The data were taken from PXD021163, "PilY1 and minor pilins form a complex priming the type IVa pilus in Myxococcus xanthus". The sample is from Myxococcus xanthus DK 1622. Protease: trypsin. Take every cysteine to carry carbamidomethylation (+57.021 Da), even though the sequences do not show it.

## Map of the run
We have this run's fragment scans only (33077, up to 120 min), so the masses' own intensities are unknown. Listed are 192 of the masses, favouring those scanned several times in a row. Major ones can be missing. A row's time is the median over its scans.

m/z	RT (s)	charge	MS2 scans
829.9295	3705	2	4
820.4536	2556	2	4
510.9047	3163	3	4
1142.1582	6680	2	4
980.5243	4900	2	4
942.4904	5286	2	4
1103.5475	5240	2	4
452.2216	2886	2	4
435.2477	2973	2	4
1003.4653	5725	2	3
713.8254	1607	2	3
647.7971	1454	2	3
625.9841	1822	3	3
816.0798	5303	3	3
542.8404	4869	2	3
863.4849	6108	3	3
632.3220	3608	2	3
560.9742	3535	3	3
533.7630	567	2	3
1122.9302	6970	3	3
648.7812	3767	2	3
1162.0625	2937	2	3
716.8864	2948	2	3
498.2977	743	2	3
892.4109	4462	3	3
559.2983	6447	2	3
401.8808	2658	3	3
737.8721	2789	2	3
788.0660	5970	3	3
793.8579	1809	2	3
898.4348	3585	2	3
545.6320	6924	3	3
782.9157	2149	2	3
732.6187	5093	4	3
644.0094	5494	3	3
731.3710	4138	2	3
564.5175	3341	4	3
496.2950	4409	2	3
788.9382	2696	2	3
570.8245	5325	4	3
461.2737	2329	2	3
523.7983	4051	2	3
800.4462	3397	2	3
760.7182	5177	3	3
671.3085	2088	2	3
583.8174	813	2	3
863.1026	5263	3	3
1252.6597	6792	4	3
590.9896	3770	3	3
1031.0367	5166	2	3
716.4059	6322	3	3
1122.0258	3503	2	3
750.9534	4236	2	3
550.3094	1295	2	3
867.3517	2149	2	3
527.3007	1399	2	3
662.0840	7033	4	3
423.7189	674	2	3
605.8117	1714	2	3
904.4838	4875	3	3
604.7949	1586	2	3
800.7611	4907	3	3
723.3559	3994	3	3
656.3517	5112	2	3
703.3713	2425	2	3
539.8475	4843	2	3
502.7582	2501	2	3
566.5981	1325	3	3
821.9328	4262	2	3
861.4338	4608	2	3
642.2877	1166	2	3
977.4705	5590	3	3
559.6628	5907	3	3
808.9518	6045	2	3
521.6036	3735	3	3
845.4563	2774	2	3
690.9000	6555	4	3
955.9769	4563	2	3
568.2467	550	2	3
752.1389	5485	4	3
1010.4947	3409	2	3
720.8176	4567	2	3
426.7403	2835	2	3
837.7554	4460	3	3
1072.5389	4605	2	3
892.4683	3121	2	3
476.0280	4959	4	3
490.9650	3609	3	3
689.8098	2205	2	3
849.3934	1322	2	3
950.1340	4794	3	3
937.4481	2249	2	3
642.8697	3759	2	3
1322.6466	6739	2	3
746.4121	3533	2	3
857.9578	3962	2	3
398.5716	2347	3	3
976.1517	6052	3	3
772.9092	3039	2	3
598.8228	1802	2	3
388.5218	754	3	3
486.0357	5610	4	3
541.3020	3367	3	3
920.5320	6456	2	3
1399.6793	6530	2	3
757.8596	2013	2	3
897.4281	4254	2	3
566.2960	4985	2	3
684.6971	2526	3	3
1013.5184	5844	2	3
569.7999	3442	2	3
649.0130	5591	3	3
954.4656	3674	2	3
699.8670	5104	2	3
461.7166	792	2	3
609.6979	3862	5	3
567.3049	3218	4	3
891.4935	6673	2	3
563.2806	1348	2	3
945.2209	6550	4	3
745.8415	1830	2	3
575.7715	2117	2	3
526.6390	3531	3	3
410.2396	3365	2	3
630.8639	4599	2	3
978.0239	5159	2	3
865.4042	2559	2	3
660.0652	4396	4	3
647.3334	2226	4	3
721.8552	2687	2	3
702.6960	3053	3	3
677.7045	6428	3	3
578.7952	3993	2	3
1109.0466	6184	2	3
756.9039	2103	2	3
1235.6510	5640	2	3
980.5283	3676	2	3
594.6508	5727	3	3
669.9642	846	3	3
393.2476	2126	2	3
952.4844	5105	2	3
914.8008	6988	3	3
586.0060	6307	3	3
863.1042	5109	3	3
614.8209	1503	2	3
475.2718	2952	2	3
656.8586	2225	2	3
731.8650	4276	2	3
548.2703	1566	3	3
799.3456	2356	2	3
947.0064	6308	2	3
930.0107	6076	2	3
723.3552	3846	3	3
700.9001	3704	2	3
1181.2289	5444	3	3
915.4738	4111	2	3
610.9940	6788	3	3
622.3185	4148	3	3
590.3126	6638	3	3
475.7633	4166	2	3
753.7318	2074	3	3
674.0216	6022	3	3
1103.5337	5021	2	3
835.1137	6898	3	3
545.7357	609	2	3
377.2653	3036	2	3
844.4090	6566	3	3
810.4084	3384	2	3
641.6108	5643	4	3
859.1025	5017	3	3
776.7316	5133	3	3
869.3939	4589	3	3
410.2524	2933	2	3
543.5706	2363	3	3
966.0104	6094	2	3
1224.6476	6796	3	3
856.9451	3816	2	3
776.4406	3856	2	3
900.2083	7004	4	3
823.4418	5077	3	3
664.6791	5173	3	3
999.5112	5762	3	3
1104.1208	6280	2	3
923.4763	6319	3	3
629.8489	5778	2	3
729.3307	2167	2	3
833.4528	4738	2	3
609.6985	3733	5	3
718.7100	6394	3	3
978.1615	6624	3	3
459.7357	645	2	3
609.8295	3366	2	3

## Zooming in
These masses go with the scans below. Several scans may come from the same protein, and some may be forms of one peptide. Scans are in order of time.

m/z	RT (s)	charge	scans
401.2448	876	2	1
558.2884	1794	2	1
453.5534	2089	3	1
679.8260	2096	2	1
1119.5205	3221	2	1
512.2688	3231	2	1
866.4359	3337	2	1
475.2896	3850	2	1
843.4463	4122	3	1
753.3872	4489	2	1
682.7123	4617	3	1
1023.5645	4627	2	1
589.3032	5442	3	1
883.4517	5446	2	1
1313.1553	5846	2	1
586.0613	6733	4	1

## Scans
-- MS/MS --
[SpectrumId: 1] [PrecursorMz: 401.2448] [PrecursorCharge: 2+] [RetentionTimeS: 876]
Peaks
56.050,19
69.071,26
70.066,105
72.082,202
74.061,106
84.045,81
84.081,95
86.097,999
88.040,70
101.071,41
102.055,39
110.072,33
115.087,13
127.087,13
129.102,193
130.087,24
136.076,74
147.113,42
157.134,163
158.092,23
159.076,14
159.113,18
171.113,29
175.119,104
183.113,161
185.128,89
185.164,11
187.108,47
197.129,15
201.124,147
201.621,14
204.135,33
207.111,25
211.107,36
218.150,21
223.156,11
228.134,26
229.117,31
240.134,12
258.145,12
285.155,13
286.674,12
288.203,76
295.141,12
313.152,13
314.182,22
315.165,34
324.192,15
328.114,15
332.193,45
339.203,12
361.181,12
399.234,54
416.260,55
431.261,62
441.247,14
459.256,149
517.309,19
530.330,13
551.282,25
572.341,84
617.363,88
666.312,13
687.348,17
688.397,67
Ion assignments: 147.113 -> y1 | 204.135 -> y2 | 332.193 -> y3 | 431.261 -> y4 | 530.330 -> y5 | 617.363 -> y6 | 688.397 -> y7 | 185.128 -> b2 | 129.102 -> y1-H2O | 130.087 -> y1-NH3 | 187.108 -> y2-NH3 | 314.182 -> y3-H2O | 315.165 -> y3-NH3 | 157.134 -> a2 | 159.076 -> AS internal | 228.134 -> VQ internal | 240.134 -> ASV-H2O internal | 258.145 -> ASV internal | 285.155 -> VQG internal | 72.082 -> imm(V) | 84.045 -> imm(Q-NH3) | 84.081 -> imm(K-NH3) | 86.097 -> imm(L/I) | 101.071 -> imm(Q)
Putative IDs:
1. IASVVQGK, probability 99%

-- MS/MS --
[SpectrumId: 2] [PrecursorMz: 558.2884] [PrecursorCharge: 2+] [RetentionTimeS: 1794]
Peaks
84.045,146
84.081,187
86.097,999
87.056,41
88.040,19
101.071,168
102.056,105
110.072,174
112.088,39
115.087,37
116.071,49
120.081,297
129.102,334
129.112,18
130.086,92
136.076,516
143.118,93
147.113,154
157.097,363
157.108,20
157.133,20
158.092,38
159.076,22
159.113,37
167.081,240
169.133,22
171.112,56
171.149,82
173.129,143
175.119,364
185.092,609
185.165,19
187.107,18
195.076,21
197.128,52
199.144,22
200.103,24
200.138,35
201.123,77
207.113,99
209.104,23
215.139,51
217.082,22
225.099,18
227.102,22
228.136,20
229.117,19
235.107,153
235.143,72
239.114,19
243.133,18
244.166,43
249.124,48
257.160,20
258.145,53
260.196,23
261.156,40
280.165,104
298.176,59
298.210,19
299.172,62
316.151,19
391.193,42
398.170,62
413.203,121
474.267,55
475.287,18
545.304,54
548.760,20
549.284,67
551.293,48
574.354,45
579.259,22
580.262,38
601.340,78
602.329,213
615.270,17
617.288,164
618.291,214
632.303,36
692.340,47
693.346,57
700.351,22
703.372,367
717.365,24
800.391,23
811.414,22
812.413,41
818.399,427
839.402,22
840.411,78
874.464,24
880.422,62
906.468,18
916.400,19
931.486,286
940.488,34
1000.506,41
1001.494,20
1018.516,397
Ion assignments: 175.119 -> y1 | 474.267 -> y4 | 545.304 -> y5 | 602.329 -> y6 | 703.372 -> y7 | 818.399 -> y8 | 931.486 -> y9 | 1018.516 -> y10 | 185.092 -> b2 | 298.176 -> b3 | 413.203 -> b4 | 812.413 -> b9 | 157.108 -> y1-H2O | 158.092 -> y1-NH3 | 800.391 -> y8-H2O | 1000.506 -> y10-H2O | 1001.494 -> y10-NH3 | 167.081 -> b2-H2O | 280.165 -> b3-H2O | 157.097 -> a2 | 549.284 -> precursor-H2O^2 | 143.118 -> GL-CO internal | 159.076 -> TG internal | 171.112 -> GL internal | 173.129 -> SI-CO internal | 201.123 -> SI internal | 215.139 -> LE-CO internal | 217.082 -> DT internal | 229.117 -> ID internal | 243.133 -> LE internal | 299.172 -> GAGL internal | 316.151 -> SID internal | 84.045 -> imm(E-H2O) | 86.097 -> imm(L/I) | 88.040 -> imm(D) | 102.056 -> imm(E) | 112.088 -> imm(R-NH3) | 129.112 -> imm(R)
Putative IDs:
1. PSIDTGAGLER, probability 99%

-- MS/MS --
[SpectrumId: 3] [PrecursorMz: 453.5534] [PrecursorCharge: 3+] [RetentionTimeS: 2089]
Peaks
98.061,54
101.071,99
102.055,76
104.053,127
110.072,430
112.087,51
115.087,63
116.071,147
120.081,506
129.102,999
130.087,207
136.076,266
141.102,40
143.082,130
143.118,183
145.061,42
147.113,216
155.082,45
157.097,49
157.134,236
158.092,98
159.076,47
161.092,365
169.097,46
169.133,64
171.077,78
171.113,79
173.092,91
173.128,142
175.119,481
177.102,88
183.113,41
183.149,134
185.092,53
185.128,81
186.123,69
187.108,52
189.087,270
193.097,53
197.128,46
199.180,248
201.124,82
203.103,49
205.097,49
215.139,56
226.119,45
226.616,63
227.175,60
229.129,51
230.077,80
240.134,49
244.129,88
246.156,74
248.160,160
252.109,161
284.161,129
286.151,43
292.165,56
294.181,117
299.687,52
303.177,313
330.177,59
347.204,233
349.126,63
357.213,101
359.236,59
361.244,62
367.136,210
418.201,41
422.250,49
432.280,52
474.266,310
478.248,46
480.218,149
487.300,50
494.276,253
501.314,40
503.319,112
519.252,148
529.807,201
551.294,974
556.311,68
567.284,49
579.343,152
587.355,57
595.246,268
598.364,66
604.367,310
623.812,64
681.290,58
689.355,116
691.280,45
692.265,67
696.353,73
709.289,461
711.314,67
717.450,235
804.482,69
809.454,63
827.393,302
Ion assignments: 175.119 -> y1 | 246.156 -> y2 | 347.204 -> y3 | 494.276 -> y4 | 551.294 -> y5 | 252.109 -> b2 | 367.136 -> b3 | 480.218 -> b4 | 595.246 -> b5 | 709.289 -> b6 | 158.092 -> y1-NH3 | 229.129 -> y2-NH3 | 330.177 -> y3-NH3 | 349.126 -> b3-H2O | 691.280 -> b6-H2O | 692.265 -> b6-NH3 | 681.290 -> a6 | 110.072 -> imm(H) | 112.087 -> imm(R-NH3) | 120.081 -> imm(F)
Putative IDs:
1. HNDLDNVGFTAR, probability 99%

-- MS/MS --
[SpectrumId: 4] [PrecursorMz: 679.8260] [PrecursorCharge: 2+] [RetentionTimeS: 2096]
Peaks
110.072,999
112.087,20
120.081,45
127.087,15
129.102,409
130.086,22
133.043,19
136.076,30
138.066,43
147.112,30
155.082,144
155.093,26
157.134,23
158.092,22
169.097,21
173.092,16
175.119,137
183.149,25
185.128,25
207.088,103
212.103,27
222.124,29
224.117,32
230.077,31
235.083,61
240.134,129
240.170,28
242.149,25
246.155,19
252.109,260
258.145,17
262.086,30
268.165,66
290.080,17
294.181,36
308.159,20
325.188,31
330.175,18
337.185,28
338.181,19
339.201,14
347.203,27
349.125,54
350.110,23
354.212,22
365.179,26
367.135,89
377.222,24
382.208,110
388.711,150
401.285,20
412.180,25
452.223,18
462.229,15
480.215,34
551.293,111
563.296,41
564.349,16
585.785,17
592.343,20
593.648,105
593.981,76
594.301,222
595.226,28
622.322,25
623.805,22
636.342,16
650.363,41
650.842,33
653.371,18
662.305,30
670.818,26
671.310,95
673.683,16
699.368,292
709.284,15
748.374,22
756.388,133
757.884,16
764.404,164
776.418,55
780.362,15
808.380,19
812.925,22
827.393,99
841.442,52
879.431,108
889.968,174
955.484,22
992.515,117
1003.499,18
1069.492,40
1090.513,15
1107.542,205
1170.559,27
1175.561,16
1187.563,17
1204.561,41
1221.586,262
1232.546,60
The same neutral mass as scan 3, in a different charge state and at about the same time. Recurring here: scan 3's b2, b3, b4, b6, y1, y2, y3 and y5.
Ion assignments: 175.119 -> y1 | 246.155 -> y2 | 347.203 -> y3 | 551.293 -> y5 | 650.363 -> y6 | 764.404 -> y7 | 879.431 -> y8 | 992.515 -> y9 | 1107.542 -> y10 | 1221.586 -> y11 | 252.109 -> b2 | 367.135 -> b3 | 480.215 -> b4 | 709.284 -> b6 | 158.092 -> y1-NH3 | 330.175 -> y3-NH3 | 1090.513 -> y10-NH3 | 1204.561 -> y11-NH3 | 235.083 -> b2-NH3 | 349.125 -> b3-H2O | 350.110 -> b3-NH3 | 224.117 -> a2 | 452.223 -> a4 | 670.818 -> precursor-H2O^2 | 671.310 -> precursor-NH3^2 | 155.082 -> TA-H2O internal | 173.092 -> TA internal | 230.077 -> ND internal | 110.072 -> imm(H) | 112.087 -> imm(R-NH3) | 120.081 -> imm(F)
Putative IDs:
1. HNDLDNVGFTAR, probability 99%

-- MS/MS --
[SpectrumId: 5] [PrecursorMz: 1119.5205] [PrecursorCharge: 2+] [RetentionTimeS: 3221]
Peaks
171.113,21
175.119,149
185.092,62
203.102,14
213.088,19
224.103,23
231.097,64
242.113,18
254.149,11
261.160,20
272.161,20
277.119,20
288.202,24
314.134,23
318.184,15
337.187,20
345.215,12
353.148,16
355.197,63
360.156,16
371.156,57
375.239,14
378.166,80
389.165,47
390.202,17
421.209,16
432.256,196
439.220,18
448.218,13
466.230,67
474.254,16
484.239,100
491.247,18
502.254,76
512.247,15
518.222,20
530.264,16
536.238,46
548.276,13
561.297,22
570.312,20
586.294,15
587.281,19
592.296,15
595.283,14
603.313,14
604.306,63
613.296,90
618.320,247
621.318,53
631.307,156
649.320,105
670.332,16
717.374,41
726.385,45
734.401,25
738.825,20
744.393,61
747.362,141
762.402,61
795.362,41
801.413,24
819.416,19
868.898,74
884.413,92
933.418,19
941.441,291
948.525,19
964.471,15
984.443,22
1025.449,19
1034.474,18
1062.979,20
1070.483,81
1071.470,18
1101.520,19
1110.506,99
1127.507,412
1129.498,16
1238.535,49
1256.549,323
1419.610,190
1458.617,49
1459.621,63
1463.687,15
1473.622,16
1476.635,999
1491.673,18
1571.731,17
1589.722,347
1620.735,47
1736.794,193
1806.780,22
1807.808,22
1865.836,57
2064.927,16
Ion assignments: 175.119 -> y1 | 288.202 -> y2 | 375.239 -> y3 | 432.256 -> y4 | 561.297 -> y5 | 618.320 -> y6 | 747.362 -> y7 | 884.413 -> y8 | 941.441 -> y9 | 1070.483 -> y10 | 1127.507 -> y11 | 1256.549 -> y12 | 1419.610 -> y13 | 1476.635 -> y14 | 738.825 -> y14^2 | 1589.722 -> y15 | 795.362 -> y15^2 | 1736.794 -> y16 | 868.898 -> y16^2 | 1865.836 -> y17 | 933.418 -> y17^2 | 1034.474 -> y19^2 | 1062.979 -> y20^2 | 171.113 -> b2 | 272.161 -> b3 | 502.254 -> b5 | 649.320 -> b6 | 762.402 -> b7 | 819.416 -> b8 | 1491.673 -> b14 | 1806.780 -> b17 | 1238.535 -> y12-H2O | 1458.617 -> y14-H2O | 1459.621 -> y14-NH3 | 1025.449 -> y19-H2O^2 | 254.149 -> b3-H2O | 355.197 -> b4-H2O | 484.239 -> b5-H2O | 631.307 -> b6-H2O | 744.393 -> b7-H2O | 801.413 -> b8-H2O | 964.471 -> b9-H2O | 474.254 -> a5 | 1463.687 -> a14 | 1110.506 -> precursor-H2O^2 | 185.092 -> TT-H2O internal | 203.102 -> TT internal | 213.088 -> TE-H2O internal | 231.097 -> TE internal | 261.160 -> FL internal | 277.119 -> EF internal | 360.156 -> TEF-H2O internal | 378.166 -> TEF internal | 389.165 -> GTTE internal | 390.202 -> EFL internal | 491.247 -> TEFL internal
Putative IDs:
1. LGTTEFLGYEGEGHEGEGSIR, probability 99%

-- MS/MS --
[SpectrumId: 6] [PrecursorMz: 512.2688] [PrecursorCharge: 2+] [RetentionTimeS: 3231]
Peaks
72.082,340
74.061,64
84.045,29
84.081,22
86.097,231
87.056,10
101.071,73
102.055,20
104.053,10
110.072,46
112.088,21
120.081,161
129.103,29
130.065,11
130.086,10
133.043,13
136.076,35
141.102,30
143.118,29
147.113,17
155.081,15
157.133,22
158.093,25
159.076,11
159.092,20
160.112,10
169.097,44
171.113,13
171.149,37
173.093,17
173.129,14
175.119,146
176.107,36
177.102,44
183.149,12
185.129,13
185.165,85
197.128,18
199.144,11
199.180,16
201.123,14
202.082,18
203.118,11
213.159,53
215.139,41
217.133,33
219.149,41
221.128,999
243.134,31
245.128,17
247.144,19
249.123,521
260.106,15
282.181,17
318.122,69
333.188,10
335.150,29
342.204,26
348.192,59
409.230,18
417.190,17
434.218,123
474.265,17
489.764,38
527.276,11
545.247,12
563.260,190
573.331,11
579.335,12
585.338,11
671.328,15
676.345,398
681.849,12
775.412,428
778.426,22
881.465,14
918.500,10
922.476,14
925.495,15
Ion assignments: 175.119 -> y1 | 335.150 -> y2 | 434.218 -> y3 | 563.260 -> y4 | 676.345 -> y5 | 775.412 -> y6 | 922.476 -> y7 | 249.123 -> b2 | 348.192 -> b3 | 158.093 -> y1-NH3 | 318.122 -> y2-NH3 | 417.190 -> y3-NH3 | 545.247 -> y4-H2O | 74.061 -> a1 | 221.128 -> a2 | 185.165 -> VL-CO internal | 213.159 -> VL internal | 215.139 -> LE-CO internal | 219.149 -> FV-CO internal | 243.134 -> LE internal | 247.144 -> FV internal | 260.106 -> VC internal | 342.204 -> VLE internal | 72.082 -> imm(V) | 84.045 -> imm(E-H2O) | 86.097 -> imm(L/I) | 102.055 -> imm(E) | 112.088 -> imm(R-NH3) | 120.081 -> imm(F) | 133.043 -> imm(C(cam))
Putative IDs:
1. TFVLEVCR, probability 99%

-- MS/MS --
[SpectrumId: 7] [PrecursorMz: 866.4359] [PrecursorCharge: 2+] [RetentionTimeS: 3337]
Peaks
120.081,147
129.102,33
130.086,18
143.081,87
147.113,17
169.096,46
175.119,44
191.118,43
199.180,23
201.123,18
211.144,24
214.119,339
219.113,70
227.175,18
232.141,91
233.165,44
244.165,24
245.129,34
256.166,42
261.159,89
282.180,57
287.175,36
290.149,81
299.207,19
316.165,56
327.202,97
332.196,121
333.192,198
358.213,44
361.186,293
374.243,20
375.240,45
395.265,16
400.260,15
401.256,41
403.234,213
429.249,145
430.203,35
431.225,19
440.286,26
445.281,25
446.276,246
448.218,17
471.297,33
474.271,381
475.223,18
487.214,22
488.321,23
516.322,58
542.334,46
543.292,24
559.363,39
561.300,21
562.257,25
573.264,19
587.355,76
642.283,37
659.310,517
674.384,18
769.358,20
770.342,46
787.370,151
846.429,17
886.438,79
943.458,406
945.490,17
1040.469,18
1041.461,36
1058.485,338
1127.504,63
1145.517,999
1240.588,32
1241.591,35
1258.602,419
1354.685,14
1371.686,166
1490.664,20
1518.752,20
Ion assignments: 175.119 -> y1 | 232.141 -> y2 | 475.223 -> y4 | 562.257 -> y5 | 659.310 -> y6 | 787.370 -> y7 | 886.438 -> y8 | 943.458 -> y9 | 1058.485 -> y10 | 1145.517 -> y11 | 573.264 -> y11^2 | 1258.602 -> y12 | 1518.752 -> y14 | 143.081 -> b2 | 214.119 -> b3 | 361.186 -> b4 | 474.271 -> b5 | 587.355 -> b6 | 674.384 -> b7 | 846.429 -> b9 | 1371.686 -> b14 | 642.283 -> y6-NH3 | 769.358 -> y7-H2O | 770.342 -> y7-NH3 | 1040.469 -> y10-H2O | 1041.461 -> y10-NH3 | 1127.504 -> y11-H2O | 1240.588 -> y12-H2O | 333.192 -> a4 | 446.276 -> a5 | 559.363 -> a6 | 191.118 -> AF-CO internal | 199.180 -> LI-CO internal | 201.123 -> IS internal | 219.113 -> AF internal | 227.175 -> LI internal | 233.165 -> FL-CO internal | 261.159 -> FL internal | 290.149 -> AAF internal | 332.196 -> AFL internal | 374.243 -> FLI internal | 403.234 -> AAFL internal | 445.281 -> AFLI internal | 120.081 -> imm(F) | 1241.591 -> y12-H2O 13C
Putative IDs:
1. AAAFLISDGVQPSNEGR, probability 99%

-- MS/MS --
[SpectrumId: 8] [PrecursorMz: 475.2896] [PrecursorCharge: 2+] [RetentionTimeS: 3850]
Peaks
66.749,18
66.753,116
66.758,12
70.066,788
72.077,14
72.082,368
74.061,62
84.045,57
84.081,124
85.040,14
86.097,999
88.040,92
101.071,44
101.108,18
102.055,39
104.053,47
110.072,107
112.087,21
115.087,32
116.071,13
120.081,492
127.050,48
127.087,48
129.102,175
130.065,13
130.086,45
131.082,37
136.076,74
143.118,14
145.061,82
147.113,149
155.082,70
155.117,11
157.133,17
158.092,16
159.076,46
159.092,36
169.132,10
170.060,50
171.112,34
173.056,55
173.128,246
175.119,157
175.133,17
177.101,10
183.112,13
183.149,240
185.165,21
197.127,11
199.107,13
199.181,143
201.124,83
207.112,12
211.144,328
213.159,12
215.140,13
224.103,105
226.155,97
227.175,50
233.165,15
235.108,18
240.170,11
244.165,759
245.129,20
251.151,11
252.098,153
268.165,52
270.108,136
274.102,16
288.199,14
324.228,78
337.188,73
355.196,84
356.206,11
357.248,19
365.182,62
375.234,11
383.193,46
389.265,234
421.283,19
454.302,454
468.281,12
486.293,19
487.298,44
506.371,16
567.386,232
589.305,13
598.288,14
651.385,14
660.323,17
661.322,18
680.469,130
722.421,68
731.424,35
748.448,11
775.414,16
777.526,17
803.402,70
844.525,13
Ion assignments: 147.113 -> y1 | 244.165 -> y2 | 357.248 -> y3 | 454.302 -> y4 | 567.386 -> y5 | 680.469 -> y6 | 777.526 -> y7 | 389.265 -> y7^2 | 173.056 -> b2 | 270.108 -> b3 | 383.193 -> b4 | 129.102 -> y1-H2O | 130.086 -> y1-NH3 | 226.155 -> y2-H2O | 252.098 -> b3-H2O | 365.182 -> b4-H2O | 88.040 -> a1 | 145.061 -> a2 | 355.196 -> a4 | 127.087 -> GP-CO internal | 155.082 -> GP internal | 183.149 -> PL-CO internal | 199.181 -> LI-CO internal | 211.144 -> PL internal | 227.175 -> LI internal | 268.165 -> GPL internal | 324.228 -> PLI internal | 421.283 -> PLIP internal | 70.066 -> imm(P) | 84.081 -> imm(K-NH3) | 86.097 -> imm(L/I) | 101.108 -> imm(K)
Putative IDs:
1. DGPLIPLPK, probability 99%

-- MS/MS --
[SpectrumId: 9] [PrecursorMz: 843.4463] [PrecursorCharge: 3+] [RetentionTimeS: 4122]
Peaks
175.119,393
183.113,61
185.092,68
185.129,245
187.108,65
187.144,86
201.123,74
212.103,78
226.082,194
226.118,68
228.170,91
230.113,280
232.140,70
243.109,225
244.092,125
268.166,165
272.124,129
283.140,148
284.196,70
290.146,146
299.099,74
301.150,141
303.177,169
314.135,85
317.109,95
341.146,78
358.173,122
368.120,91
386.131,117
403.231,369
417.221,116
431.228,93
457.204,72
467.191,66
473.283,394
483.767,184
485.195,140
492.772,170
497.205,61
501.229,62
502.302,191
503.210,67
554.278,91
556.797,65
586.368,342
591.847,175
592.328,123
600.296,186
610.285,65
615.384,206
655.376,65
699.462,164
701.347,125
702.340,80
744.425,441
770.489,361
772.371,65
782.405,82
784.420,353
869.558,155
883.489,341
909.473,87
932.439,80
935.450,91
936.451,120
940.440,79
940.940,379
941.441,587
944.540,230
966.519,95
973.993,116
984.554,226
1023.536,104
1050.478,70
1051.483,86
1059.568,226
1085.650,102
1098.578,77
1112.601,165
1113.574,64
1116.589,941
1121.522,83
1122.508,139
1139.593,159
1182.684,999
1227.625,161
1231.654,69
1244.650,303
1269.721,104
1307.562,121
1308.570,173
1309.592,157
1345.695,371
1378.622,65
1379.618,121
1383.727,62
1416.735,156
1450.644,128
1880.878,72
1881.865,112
Ion assignments: 175.119 -> y1 | 290.146 -> y2 | 403.231 -> y3 | 502.302 -> y4 | 615.384 -> y5 | 744.425 -> y6 | 944.540 -> y8 | 1059.568 -> y9 | 1116.589 -> y10 | 1244.650 -> y11 | 1345.695 -> y12 | 1416.735 -> y13 | 185.129 -> b2 | 284.196 -> b3 | 655.376 -> b7 | 784.420 -> b8 | 883.489 -> b9 | 492.772 -> b10^2 | 1112.601 -> b11 | 556.797 -> b11^2 | 1098.578 -> y10-H2O | 1227.625 -> y11-NH3 | 966.519 -> b10-H2O | 483.767 -> b10-H2O^2 | 244.092 -> DGA internal | 301.150 -> KDG internal | 358.173 -> ATQG internal
Putative IDs:
1. AIVKDGAEVTQATQGDTVELVLDR, probability 99%
Likely interfering peptide: NQSTTIPGLYAAGEADYAFHGANR, charge 3, m/z 842.07; its peaks: 243.109 -> b2 | 417.221 -> y4 | 554.278 -> y5 | 701.347 -> y6 | 935.450 -> y8 | 1050.478 -> y9 | 1378.622 -> y13

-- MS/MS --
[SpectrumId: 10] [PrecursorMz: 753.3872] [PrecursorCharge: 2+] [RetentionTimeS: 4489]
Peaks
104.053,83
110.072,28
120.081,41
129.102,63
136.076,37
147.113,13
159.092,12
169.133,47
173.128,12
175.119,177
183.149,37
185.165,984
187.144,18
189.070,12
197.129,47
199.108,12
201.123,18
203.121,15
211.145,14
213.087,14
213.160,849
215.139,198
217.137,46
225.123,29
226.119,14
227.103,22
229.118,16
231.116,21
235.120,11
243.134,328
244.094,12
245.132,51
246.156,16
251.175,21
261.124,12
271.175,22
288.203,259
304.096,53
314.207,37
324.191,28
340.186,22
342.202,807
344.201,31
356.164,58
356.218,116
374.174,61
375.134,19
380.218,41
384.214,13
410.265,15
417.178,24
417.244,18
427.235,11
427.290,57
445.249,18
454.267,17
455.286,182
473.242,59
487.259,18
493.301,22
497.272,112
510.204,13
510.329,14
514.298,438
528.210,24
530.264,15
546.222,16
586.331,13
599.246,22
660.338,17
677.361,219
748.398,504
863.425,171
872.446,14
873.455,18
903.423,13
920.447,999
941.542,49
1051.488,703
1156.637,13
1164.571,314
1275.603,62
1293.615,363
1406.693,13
Ion assignments: 175.119 -> y1 | 288.203 -> y2 | 417.244 -> y3 | 514.298 -> y4 | 677.361 -> y5 | 748.398 -> y6 | 863.425 -> y7 | 920.447 -> y8 | 1051.488 -> y9 | 1164.571 -> y10 | 1293.615 -> y11 | 1406.693 -> y12 | 213.160 -> b2 | 342.202 -> b3 | 455.286 -> b4 | 586.331 -> b5 | 271.175 -> y2-NH3 | 497.272 -> y4-NH3 | 660.338 -> y5-NH3 | 903.423 -> y8-NH3 | 1275.603 -> y11-H2O | 324.191 -> b3-H2O | 185.165 -> a2 | 314.207 -> a3 | 427.290 -> a4 | 189.070 -> MG internal | 199.108 -> PE-CO internal | 215.139 -> IE-CO internal | 217.137 -> LM-CO internal | 225.123 -> IE-H2O internal | 227.103 -> PE internal | 243.134 -> IE internal | 244.094 -> GDA internal | 245.132 -> LM internal | 261.124 -> YP internal | 304.096 -> MGD internal | 340.186 -> PEL internal | 356.164 -> ELM-H2O internal | 356.218 -> IEL internal | 374.174 -> ELM internal | 375.134 -> MGDA internal | 417.178 -> LMGD internal | 487.259 -> IELM internal | 104.053 -> imm(M) | 136.076 -> imm(Y)
Putative IDs:
1. VIELMGDAYPELR, probability 99%

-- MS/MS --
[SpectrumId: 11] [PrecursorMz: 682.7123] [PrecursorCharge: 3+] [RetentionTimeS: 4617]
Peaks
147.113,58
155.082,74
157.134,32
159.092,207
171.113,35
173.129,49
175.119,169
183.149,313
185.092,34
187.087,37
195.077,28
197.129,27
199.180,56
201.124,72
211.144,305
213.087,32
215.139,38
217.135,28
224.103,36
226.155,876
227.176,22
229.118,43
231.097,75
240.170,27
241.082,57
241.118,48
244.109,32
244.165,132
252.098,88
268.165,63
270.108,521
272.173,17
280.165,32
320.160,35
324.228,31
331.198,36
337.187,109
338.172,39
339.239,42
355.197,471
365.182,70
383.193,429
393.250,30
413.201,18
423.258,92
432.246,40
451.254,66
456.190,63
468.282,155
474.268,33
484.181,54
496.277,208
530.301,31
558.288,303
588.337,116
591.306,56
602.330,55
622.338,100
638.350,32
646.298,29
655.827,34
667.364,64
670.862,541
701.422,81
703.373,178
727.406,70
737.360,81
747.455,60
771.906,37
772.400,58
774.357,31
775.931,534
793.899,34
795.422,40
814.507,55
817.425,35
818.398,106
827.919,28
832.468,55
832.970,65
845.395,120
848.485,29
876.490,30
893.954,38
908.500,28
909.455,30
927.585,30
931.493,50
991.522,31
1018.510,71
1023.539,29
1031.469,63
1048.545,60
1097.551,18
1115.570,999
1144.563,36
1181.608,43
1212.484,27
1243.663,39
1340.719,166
Against scan 2, the neutral mass is about 930.55 Da heavier. Recurring here: scan 2's y1, y4, y6, y7, y8 and y10.
Ion assignments: 175.119 -> y1 | 474.268 -> y4 | 602.330 -> y6 | 703.373 -> y7 | 818.398 -> y8 | 1018.510 -> y10 | 1115.570 -> y11 | 558.288 -> y11^2 | 1243.663 -> y12 | 622.338 -> y12^2 | 1340.719 -> y13 | 670.862 -> y13^2 | 727.406 -> y14^2 | 775.931 -> y15^2 | 832.468 -> y16^2 | 270.108 -> b3 | 383.193 -> b4 | 496.277 -> b5 | 1097.551 -> y11-H2O | 252.098 -> b3-H2O | 365.182 -> b4-H2O | 355.197 -> a4 | 468.282 -> a5 | 155.082 -> GP internal | 171.113 -> GL internal | 173.129 -> SI-CO internal | 183.149 -> PL-CO internal | 185.092 -> PS internal | 199.180 -> LI-CO internal | 201.124 -> SI internal | 211.144 -> PL internal | 226.155 -> PK internal | 227.176 -> LI internal | 229.118 -> ID internal | 268.165 -> GPL internal | 324.228 -> PLI internal | 339.239 -> LPK internal | 413.201 -> PSID internal | 638.350 -> PKPSID internal | 832.970 -> y16^2 13C
Putative IDs:
1. DGPLIPLPKPSIDTGAGLER, probability 98%

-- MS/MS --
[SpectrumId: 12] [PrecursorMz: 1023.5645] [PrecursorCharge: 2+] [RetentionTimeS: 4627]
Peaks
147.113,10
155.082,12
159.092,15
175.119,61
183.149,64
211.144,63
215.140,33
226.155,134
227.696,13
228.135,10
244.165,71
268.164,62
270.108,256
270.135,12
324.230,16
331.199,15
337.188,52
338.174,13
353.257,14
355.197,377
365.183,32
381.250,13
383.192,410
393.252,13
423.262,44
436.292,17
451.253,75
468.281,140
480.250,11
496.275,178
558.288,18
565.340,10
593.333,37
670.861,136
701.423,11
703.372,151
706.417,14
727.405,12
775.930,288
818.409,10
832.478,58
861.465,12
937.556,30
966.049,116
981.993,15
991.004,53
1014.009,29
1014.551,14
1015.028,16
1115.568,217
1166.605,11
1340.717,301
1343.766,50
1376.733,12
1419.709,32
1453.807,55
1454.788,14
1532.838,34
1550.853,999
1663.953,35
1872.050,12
Same neutral mass as scan 11, in a different charge state and at about the same time. Shared peaks include scan 11's y8, y11, y11^2, y13, y13^2, y14^2, y15^2 and y16^2.
Ion assignments: 175.119 -> y1 | 703.372 -> y7 | 818.409 -> y8 | 1115.568 -> y11 | 558.288 -> y11^2 | 1340.717 -> y13 | 670.861 -> y13^2 | 1453.807 -> y14 | 727.405 -> y14^2 | 1550.853 -> y15 | 775.930 -> y15^2 | 1663.953 -> y16 | 832.478 -> y16^2 | 966.049 -> y19^2 | 270.108 -> b3 | 383.192 -> b4 | 496.275 -> b5 | 593.333 -> b6 | 706.417 -> b7 | 1343.766 -> b13 | 1532.838 -> y15-H2O | 365.183 -> b4-H2O | 355.197 -> a4 | 468.281 -> a5 | 1014.551 -> precursor-H2O^2 | 155.082 -> GP internal | 183.149 -> PL-CO internal | 211.144 -> PL internal | 226.155 -> PK internal | 268.164 -> GPL internal | 324.230 -> PLI internal | 381.250 -> GPLI internal | 436.292 -> PLPK internal
Putative IDs:
1. DGPLIPLPKPSIDTGAGLER, probability 99%

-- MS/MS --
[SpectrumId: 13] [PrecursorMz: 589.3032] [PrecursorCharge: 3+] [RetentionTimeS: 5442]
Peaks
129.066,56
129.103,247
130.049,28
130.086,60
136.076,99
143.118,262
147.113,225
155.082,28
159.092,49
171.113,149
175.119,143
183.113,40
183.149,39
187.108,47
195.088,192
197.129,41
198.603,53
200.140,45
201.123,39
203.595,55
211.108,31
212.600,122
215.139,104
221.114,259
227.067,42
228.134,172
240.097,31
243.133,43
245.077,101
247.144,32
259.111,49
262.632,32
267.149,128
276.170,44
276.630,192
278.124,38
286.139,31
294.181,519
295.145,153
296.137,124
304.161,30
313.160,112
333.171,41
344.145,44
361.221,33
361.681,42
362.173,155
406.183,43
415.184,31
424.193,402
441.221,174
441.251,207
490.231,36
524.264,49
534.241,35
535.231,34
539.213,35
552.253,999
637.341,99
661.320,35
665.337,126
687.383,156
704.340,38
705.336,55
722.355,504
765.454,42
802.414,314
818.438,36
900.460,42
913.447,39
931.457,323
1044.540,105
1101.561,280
Ion assignments: 147.113 -> y1 | 294.181 -> y2 | 441.251 -> y3 | 687.383 -> y5 | 802.414 -> y6 | 931.457 -> y7 | 1044.540 -> y8 | 1101.561 -> y9 | 195.088 -> b2 | 296.137 -> b3 | 424.193 -> b4 | 212.600 -> b4^2 | 552.253 -> b5 | 276.630 -> b5^2 | 665.337 -> b6 | 333.171 -> b6^2 | 722.355 -> b7 | 361.681 -> b7^2 | 129.103 -> y1-H2O | 130.086 -> y1-NH3 | 276.170 -> y2-H2O | 913.447 -> y7-H2O | 278.124 -> b3-H2O | 406.183 -> b4-H2O | 203.595 -> b4-H2O^2 | 534.241 -> b5-H2O | 535.231 -> b5-NH3 | 704.340 -> b7-H2O | 705.336 -> b7-NH3 | 637.341 -> a6 | 143.118 -> LG-CO internal | 171.113 -> LG internal | 215.139 -> LE-CO internal | 227.067 -> ED-H2O internal | 243.133 -> LE internal | 245.077 -> ED internal | 247.144 -> VF internal | 267.149 -> FF-CO internal | 295.145 -> FF internal | 344.145 -> EDV internal | 362.173 -> DVF internal | 415.184 -> GLED internal
Putative IDs:
1. HGTQQLGLEDVFFFK, probability 99%

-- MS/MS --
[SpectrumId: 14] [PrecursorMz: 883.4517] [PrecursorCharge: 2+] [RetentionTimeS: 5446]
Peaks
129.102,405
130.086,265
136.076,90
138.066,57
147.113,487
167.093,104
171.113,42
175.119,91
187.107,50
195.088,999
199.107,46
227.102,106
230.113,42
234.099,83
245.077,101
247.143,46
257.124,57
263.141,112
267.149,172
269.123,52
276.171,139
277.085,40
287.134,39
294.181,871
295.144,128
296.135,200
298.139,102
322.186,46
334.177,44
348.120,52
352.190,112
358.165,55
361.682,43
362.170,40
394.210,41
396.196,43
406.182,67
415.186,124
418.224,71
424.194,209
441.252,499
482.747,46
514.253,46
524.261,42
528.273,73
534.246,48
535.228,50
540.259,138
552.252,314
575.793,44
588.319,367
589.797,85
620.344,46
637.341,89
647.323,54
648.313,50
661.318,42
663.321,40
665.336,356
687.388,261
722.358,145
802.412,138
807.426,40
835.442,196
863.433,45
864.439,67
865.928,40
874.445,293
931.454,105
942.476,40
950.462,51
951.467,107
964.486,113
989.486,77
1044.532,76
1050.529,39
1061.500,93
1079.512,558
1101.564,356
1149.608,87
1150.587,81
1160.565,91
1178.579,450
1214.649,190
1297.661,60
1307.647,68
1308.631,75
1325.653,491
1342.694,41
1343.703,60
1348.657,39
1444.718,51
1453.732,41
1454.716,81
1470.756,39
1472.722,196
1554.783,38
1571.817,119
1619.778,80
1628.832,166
Same neutral mass as scan 13, at another charge and at about the same time. Recurring here: scan 13's y1, y2, y3, y5, y6, y7, y8 and y9.
Ion assignments: 147.113 -> y1 | 294.181 -> y2 | 441.252 -> y3 | 588.319 -> y4 | 687.388 -> y5 | 802.412 -> y6 | 931.454 -> y7 | 1044.532 -> y8 | 1101.564 -> y9 | 1214.649 -> y10 | 1342.694 -> y11 | 1470.756 -> y12 | 1571.817 -> y13 | 1628.832 -> y14 | 195.088 -> b2 | 296.135 -> b3 | 424.194 -> b4 | 552.252 -> b5 | 665.336 -> b6 | 722.358 -> b7 | 361.682 -> b7^2 | 835.442 -> b8 | 418.224 -> b8^2 | 964.486 -> b9 | 482.747 -> b9^2 | 1079.512 -> b10 | 540.259 -> b10^2 | 1178.579 -> b11 | 589.797 -> b11^2 | 1325.653 -> b12 | 663.321 -> b12^2 | 1472.722 -> b13 | 1619.778 -> b14 | 129.102 -> y1-H2O | 130.086 -> y1-NH3 | 276.171 -> y2-H2O | 1453.732 -> y12-NH3 | 1554.783 -> y13-NH3 | 406.182 -> b4-H2O | 534.246 -> b5-H2O | 535.228 -> b5-NH3 | 647.323 -> b6-H2O | 648.313 -> b6-NH3 | 1061.500 -> b10-H2O | 1160.565 -> b11-H2O | 1307.647 -> b12-H2O | 1308.631 -> b12-NH3 | 1454.716 -> b13-H2O | 167.093 -> a2 | 396.196 -> a4 | 524.261 -> a5 | 637.341 -> a6 | 1150.587 -> a11 | 1297.661 -> a12 | 1444.718 -> a13 | 874.445 -> precursor-H2O^2 | 171.113 -> LG internal | 230.113 -> TQ internal | 245.077 -> ED internal | 247.143 -> VF internal | 257.124 -> QQ internal | 267.149 -> FF-CO internal | 269.123 -> GTQ-H2O internal | 287.134 -> GTQ internal | 295.144 -> FF internal | 362.170 -> DVF internal | 394.210 -> VFF internal | 1343.703 -> y11 13C
Putative IDs:
1. HGTQQLGLEDVFFFK, probability 99%

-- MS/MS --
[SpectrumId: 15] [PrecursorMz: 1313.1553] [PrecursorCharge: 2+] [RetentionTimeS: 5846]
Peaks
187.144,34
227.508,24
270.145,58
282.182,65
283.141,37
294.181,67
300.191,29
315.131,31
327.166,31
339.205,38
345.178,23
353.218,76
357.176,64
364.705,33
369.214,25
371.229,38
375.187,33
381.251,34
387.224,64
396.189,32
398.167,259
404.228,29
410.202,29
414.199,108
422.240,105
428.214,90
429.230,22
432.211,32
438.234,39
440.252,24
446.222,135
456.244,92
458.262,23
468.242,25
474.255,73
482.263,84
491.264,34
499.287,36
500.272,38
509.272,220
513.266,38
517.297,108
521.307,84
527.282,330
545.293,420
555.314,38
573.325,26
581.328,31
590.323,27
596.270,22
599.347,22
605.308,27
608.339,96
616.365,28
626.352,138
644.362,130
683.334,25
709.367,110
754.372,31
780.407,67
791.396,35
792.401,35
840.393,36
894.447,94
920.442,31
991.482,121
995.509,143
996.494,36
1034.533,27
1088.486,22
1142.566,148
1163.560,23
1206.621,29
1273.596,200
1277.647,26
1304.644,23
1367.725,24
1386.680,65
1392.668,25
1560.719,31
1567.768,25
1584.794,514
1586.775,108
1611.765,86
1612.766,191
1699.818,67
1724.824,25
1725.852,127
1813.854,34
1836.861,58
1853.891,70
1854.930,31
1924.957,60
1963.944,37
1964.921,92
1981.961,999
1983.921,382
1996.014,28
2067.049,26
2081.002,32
Ion assignments: 294.181 -> y2 | 422.240 -> y3 | 521.307 -> y4 | 709.367 -> y6 | 780.407 -> y7 | 894.447 -> y8 | 995.509 -> y9 | 1142.566 -> y10 | 1273.596 -> y11 | 1386.680 -> y12 | 1584.794 -> y14 | 1699.818 -> y15 | 1813.854 -> y16 | 1981.961 -> y18 | 991.482 -> y18^2 | 2081.002 -> y19 | 345.178 -> b4 | 432.211 -> b5 | 545.293 -> b6 | 644.362 -> b7 | 404.228 -> y3-H2O | 1567.768 -> y14-NH3 | 1963.944 -> y18-H2O | 1964.921 -> y18-NH3 | 327.166 -> b4-H2O | 414.199 -> b5-H2O | 527.282 -> b6-H2O | 626.352 -> b7-H2O | 517.297 -> a6 | 616.365 -> a7 | 1304.644 -> precursor-NH3^2 | 282.182 -> SLV-H2O internal | 283.141 -> PAN internal | 300.191 -> SLV internal | 375.187 -> SSSL internal | 381.251 -> LVPA internal | 387.224 -> SSLV internal | 398.167 -> PAND internal | 596.270 -> PANDPT internal
Putative IDs:
1. VASSSLVPANDPTLMFTNAGMVQFK, probability 99%

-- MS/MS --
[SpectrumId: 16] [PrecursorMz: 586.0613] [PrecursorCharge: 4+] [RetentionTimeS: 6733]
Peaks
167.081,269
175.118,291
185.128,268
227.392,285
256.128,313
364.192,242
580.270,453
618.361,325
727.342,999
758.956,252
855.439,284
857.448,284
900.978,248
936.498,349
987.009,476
Ion assignments: 175.118 -> y1 | 580.270 -> y4 | 727.342 -> y5 | 855.439 -> y6 | 857.448 -> y13^2 | 900.978 -> y14^2 | 936.498 -> y15^2 | 987.009 -> y16^2 | 256.128 -> b3 | 167.081 -> b2-H2O | 185.128 -> AL internal
Putative IDs:
1. PSALTASEIREAFLKFFEER, probability 90%

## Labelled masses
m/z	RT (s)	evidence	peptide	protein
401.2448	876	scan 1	IASVVQGK	alaS
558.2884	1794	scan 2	PSIDTGAGLER	alaS
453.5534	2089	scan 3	HNDLDNVGFTAR	alaS
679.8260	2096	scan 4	HNDLDNVGFTAR	alaS
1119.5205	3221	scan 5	LGTTEFLGYEGEGHEGEGSIR	alaS
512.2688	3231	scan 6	TFVLEVCR	alaS
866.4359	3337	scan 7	AAAFLISDGVQPSNEGR	alaS
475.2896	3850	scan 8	DGPLIPLPK	alaS
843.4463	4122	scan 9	AIVKDGAEVTQATQGDTVELVLDR	alaS
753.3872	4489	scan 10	VIELMGDAYPELR	alaS
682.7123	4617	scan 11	DGPLIPLPKPSIDTGAGLER	alaS
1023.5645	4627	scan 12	DGPLIPLPKPSIDTGAGLER	alaS
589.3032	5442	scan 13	HGTQQLGLEDVFFFK	alaS
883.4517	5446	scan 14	HGTQQLGLEDVFFFK	alaS
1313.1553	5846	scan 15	VASSSLVPANDPTLMFTNAGMVQFK	alaS
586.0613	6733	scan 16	PSALTASEIREAFLKFFEER	alaS

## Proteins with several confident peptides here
- Scans 1, 2, 3, 4, 5, 6, 7, 8, 9, 10, 11, 12, 13, 14, 15 and 16: 13 peptides of Alanine--tRNA ligase (alaS, Q1D084). These scans cover residues 2-21, 26-50, 77-88, 229-256, 297-313, 327-341, 346-358, 362-369 and 468-512 of its 898 residues.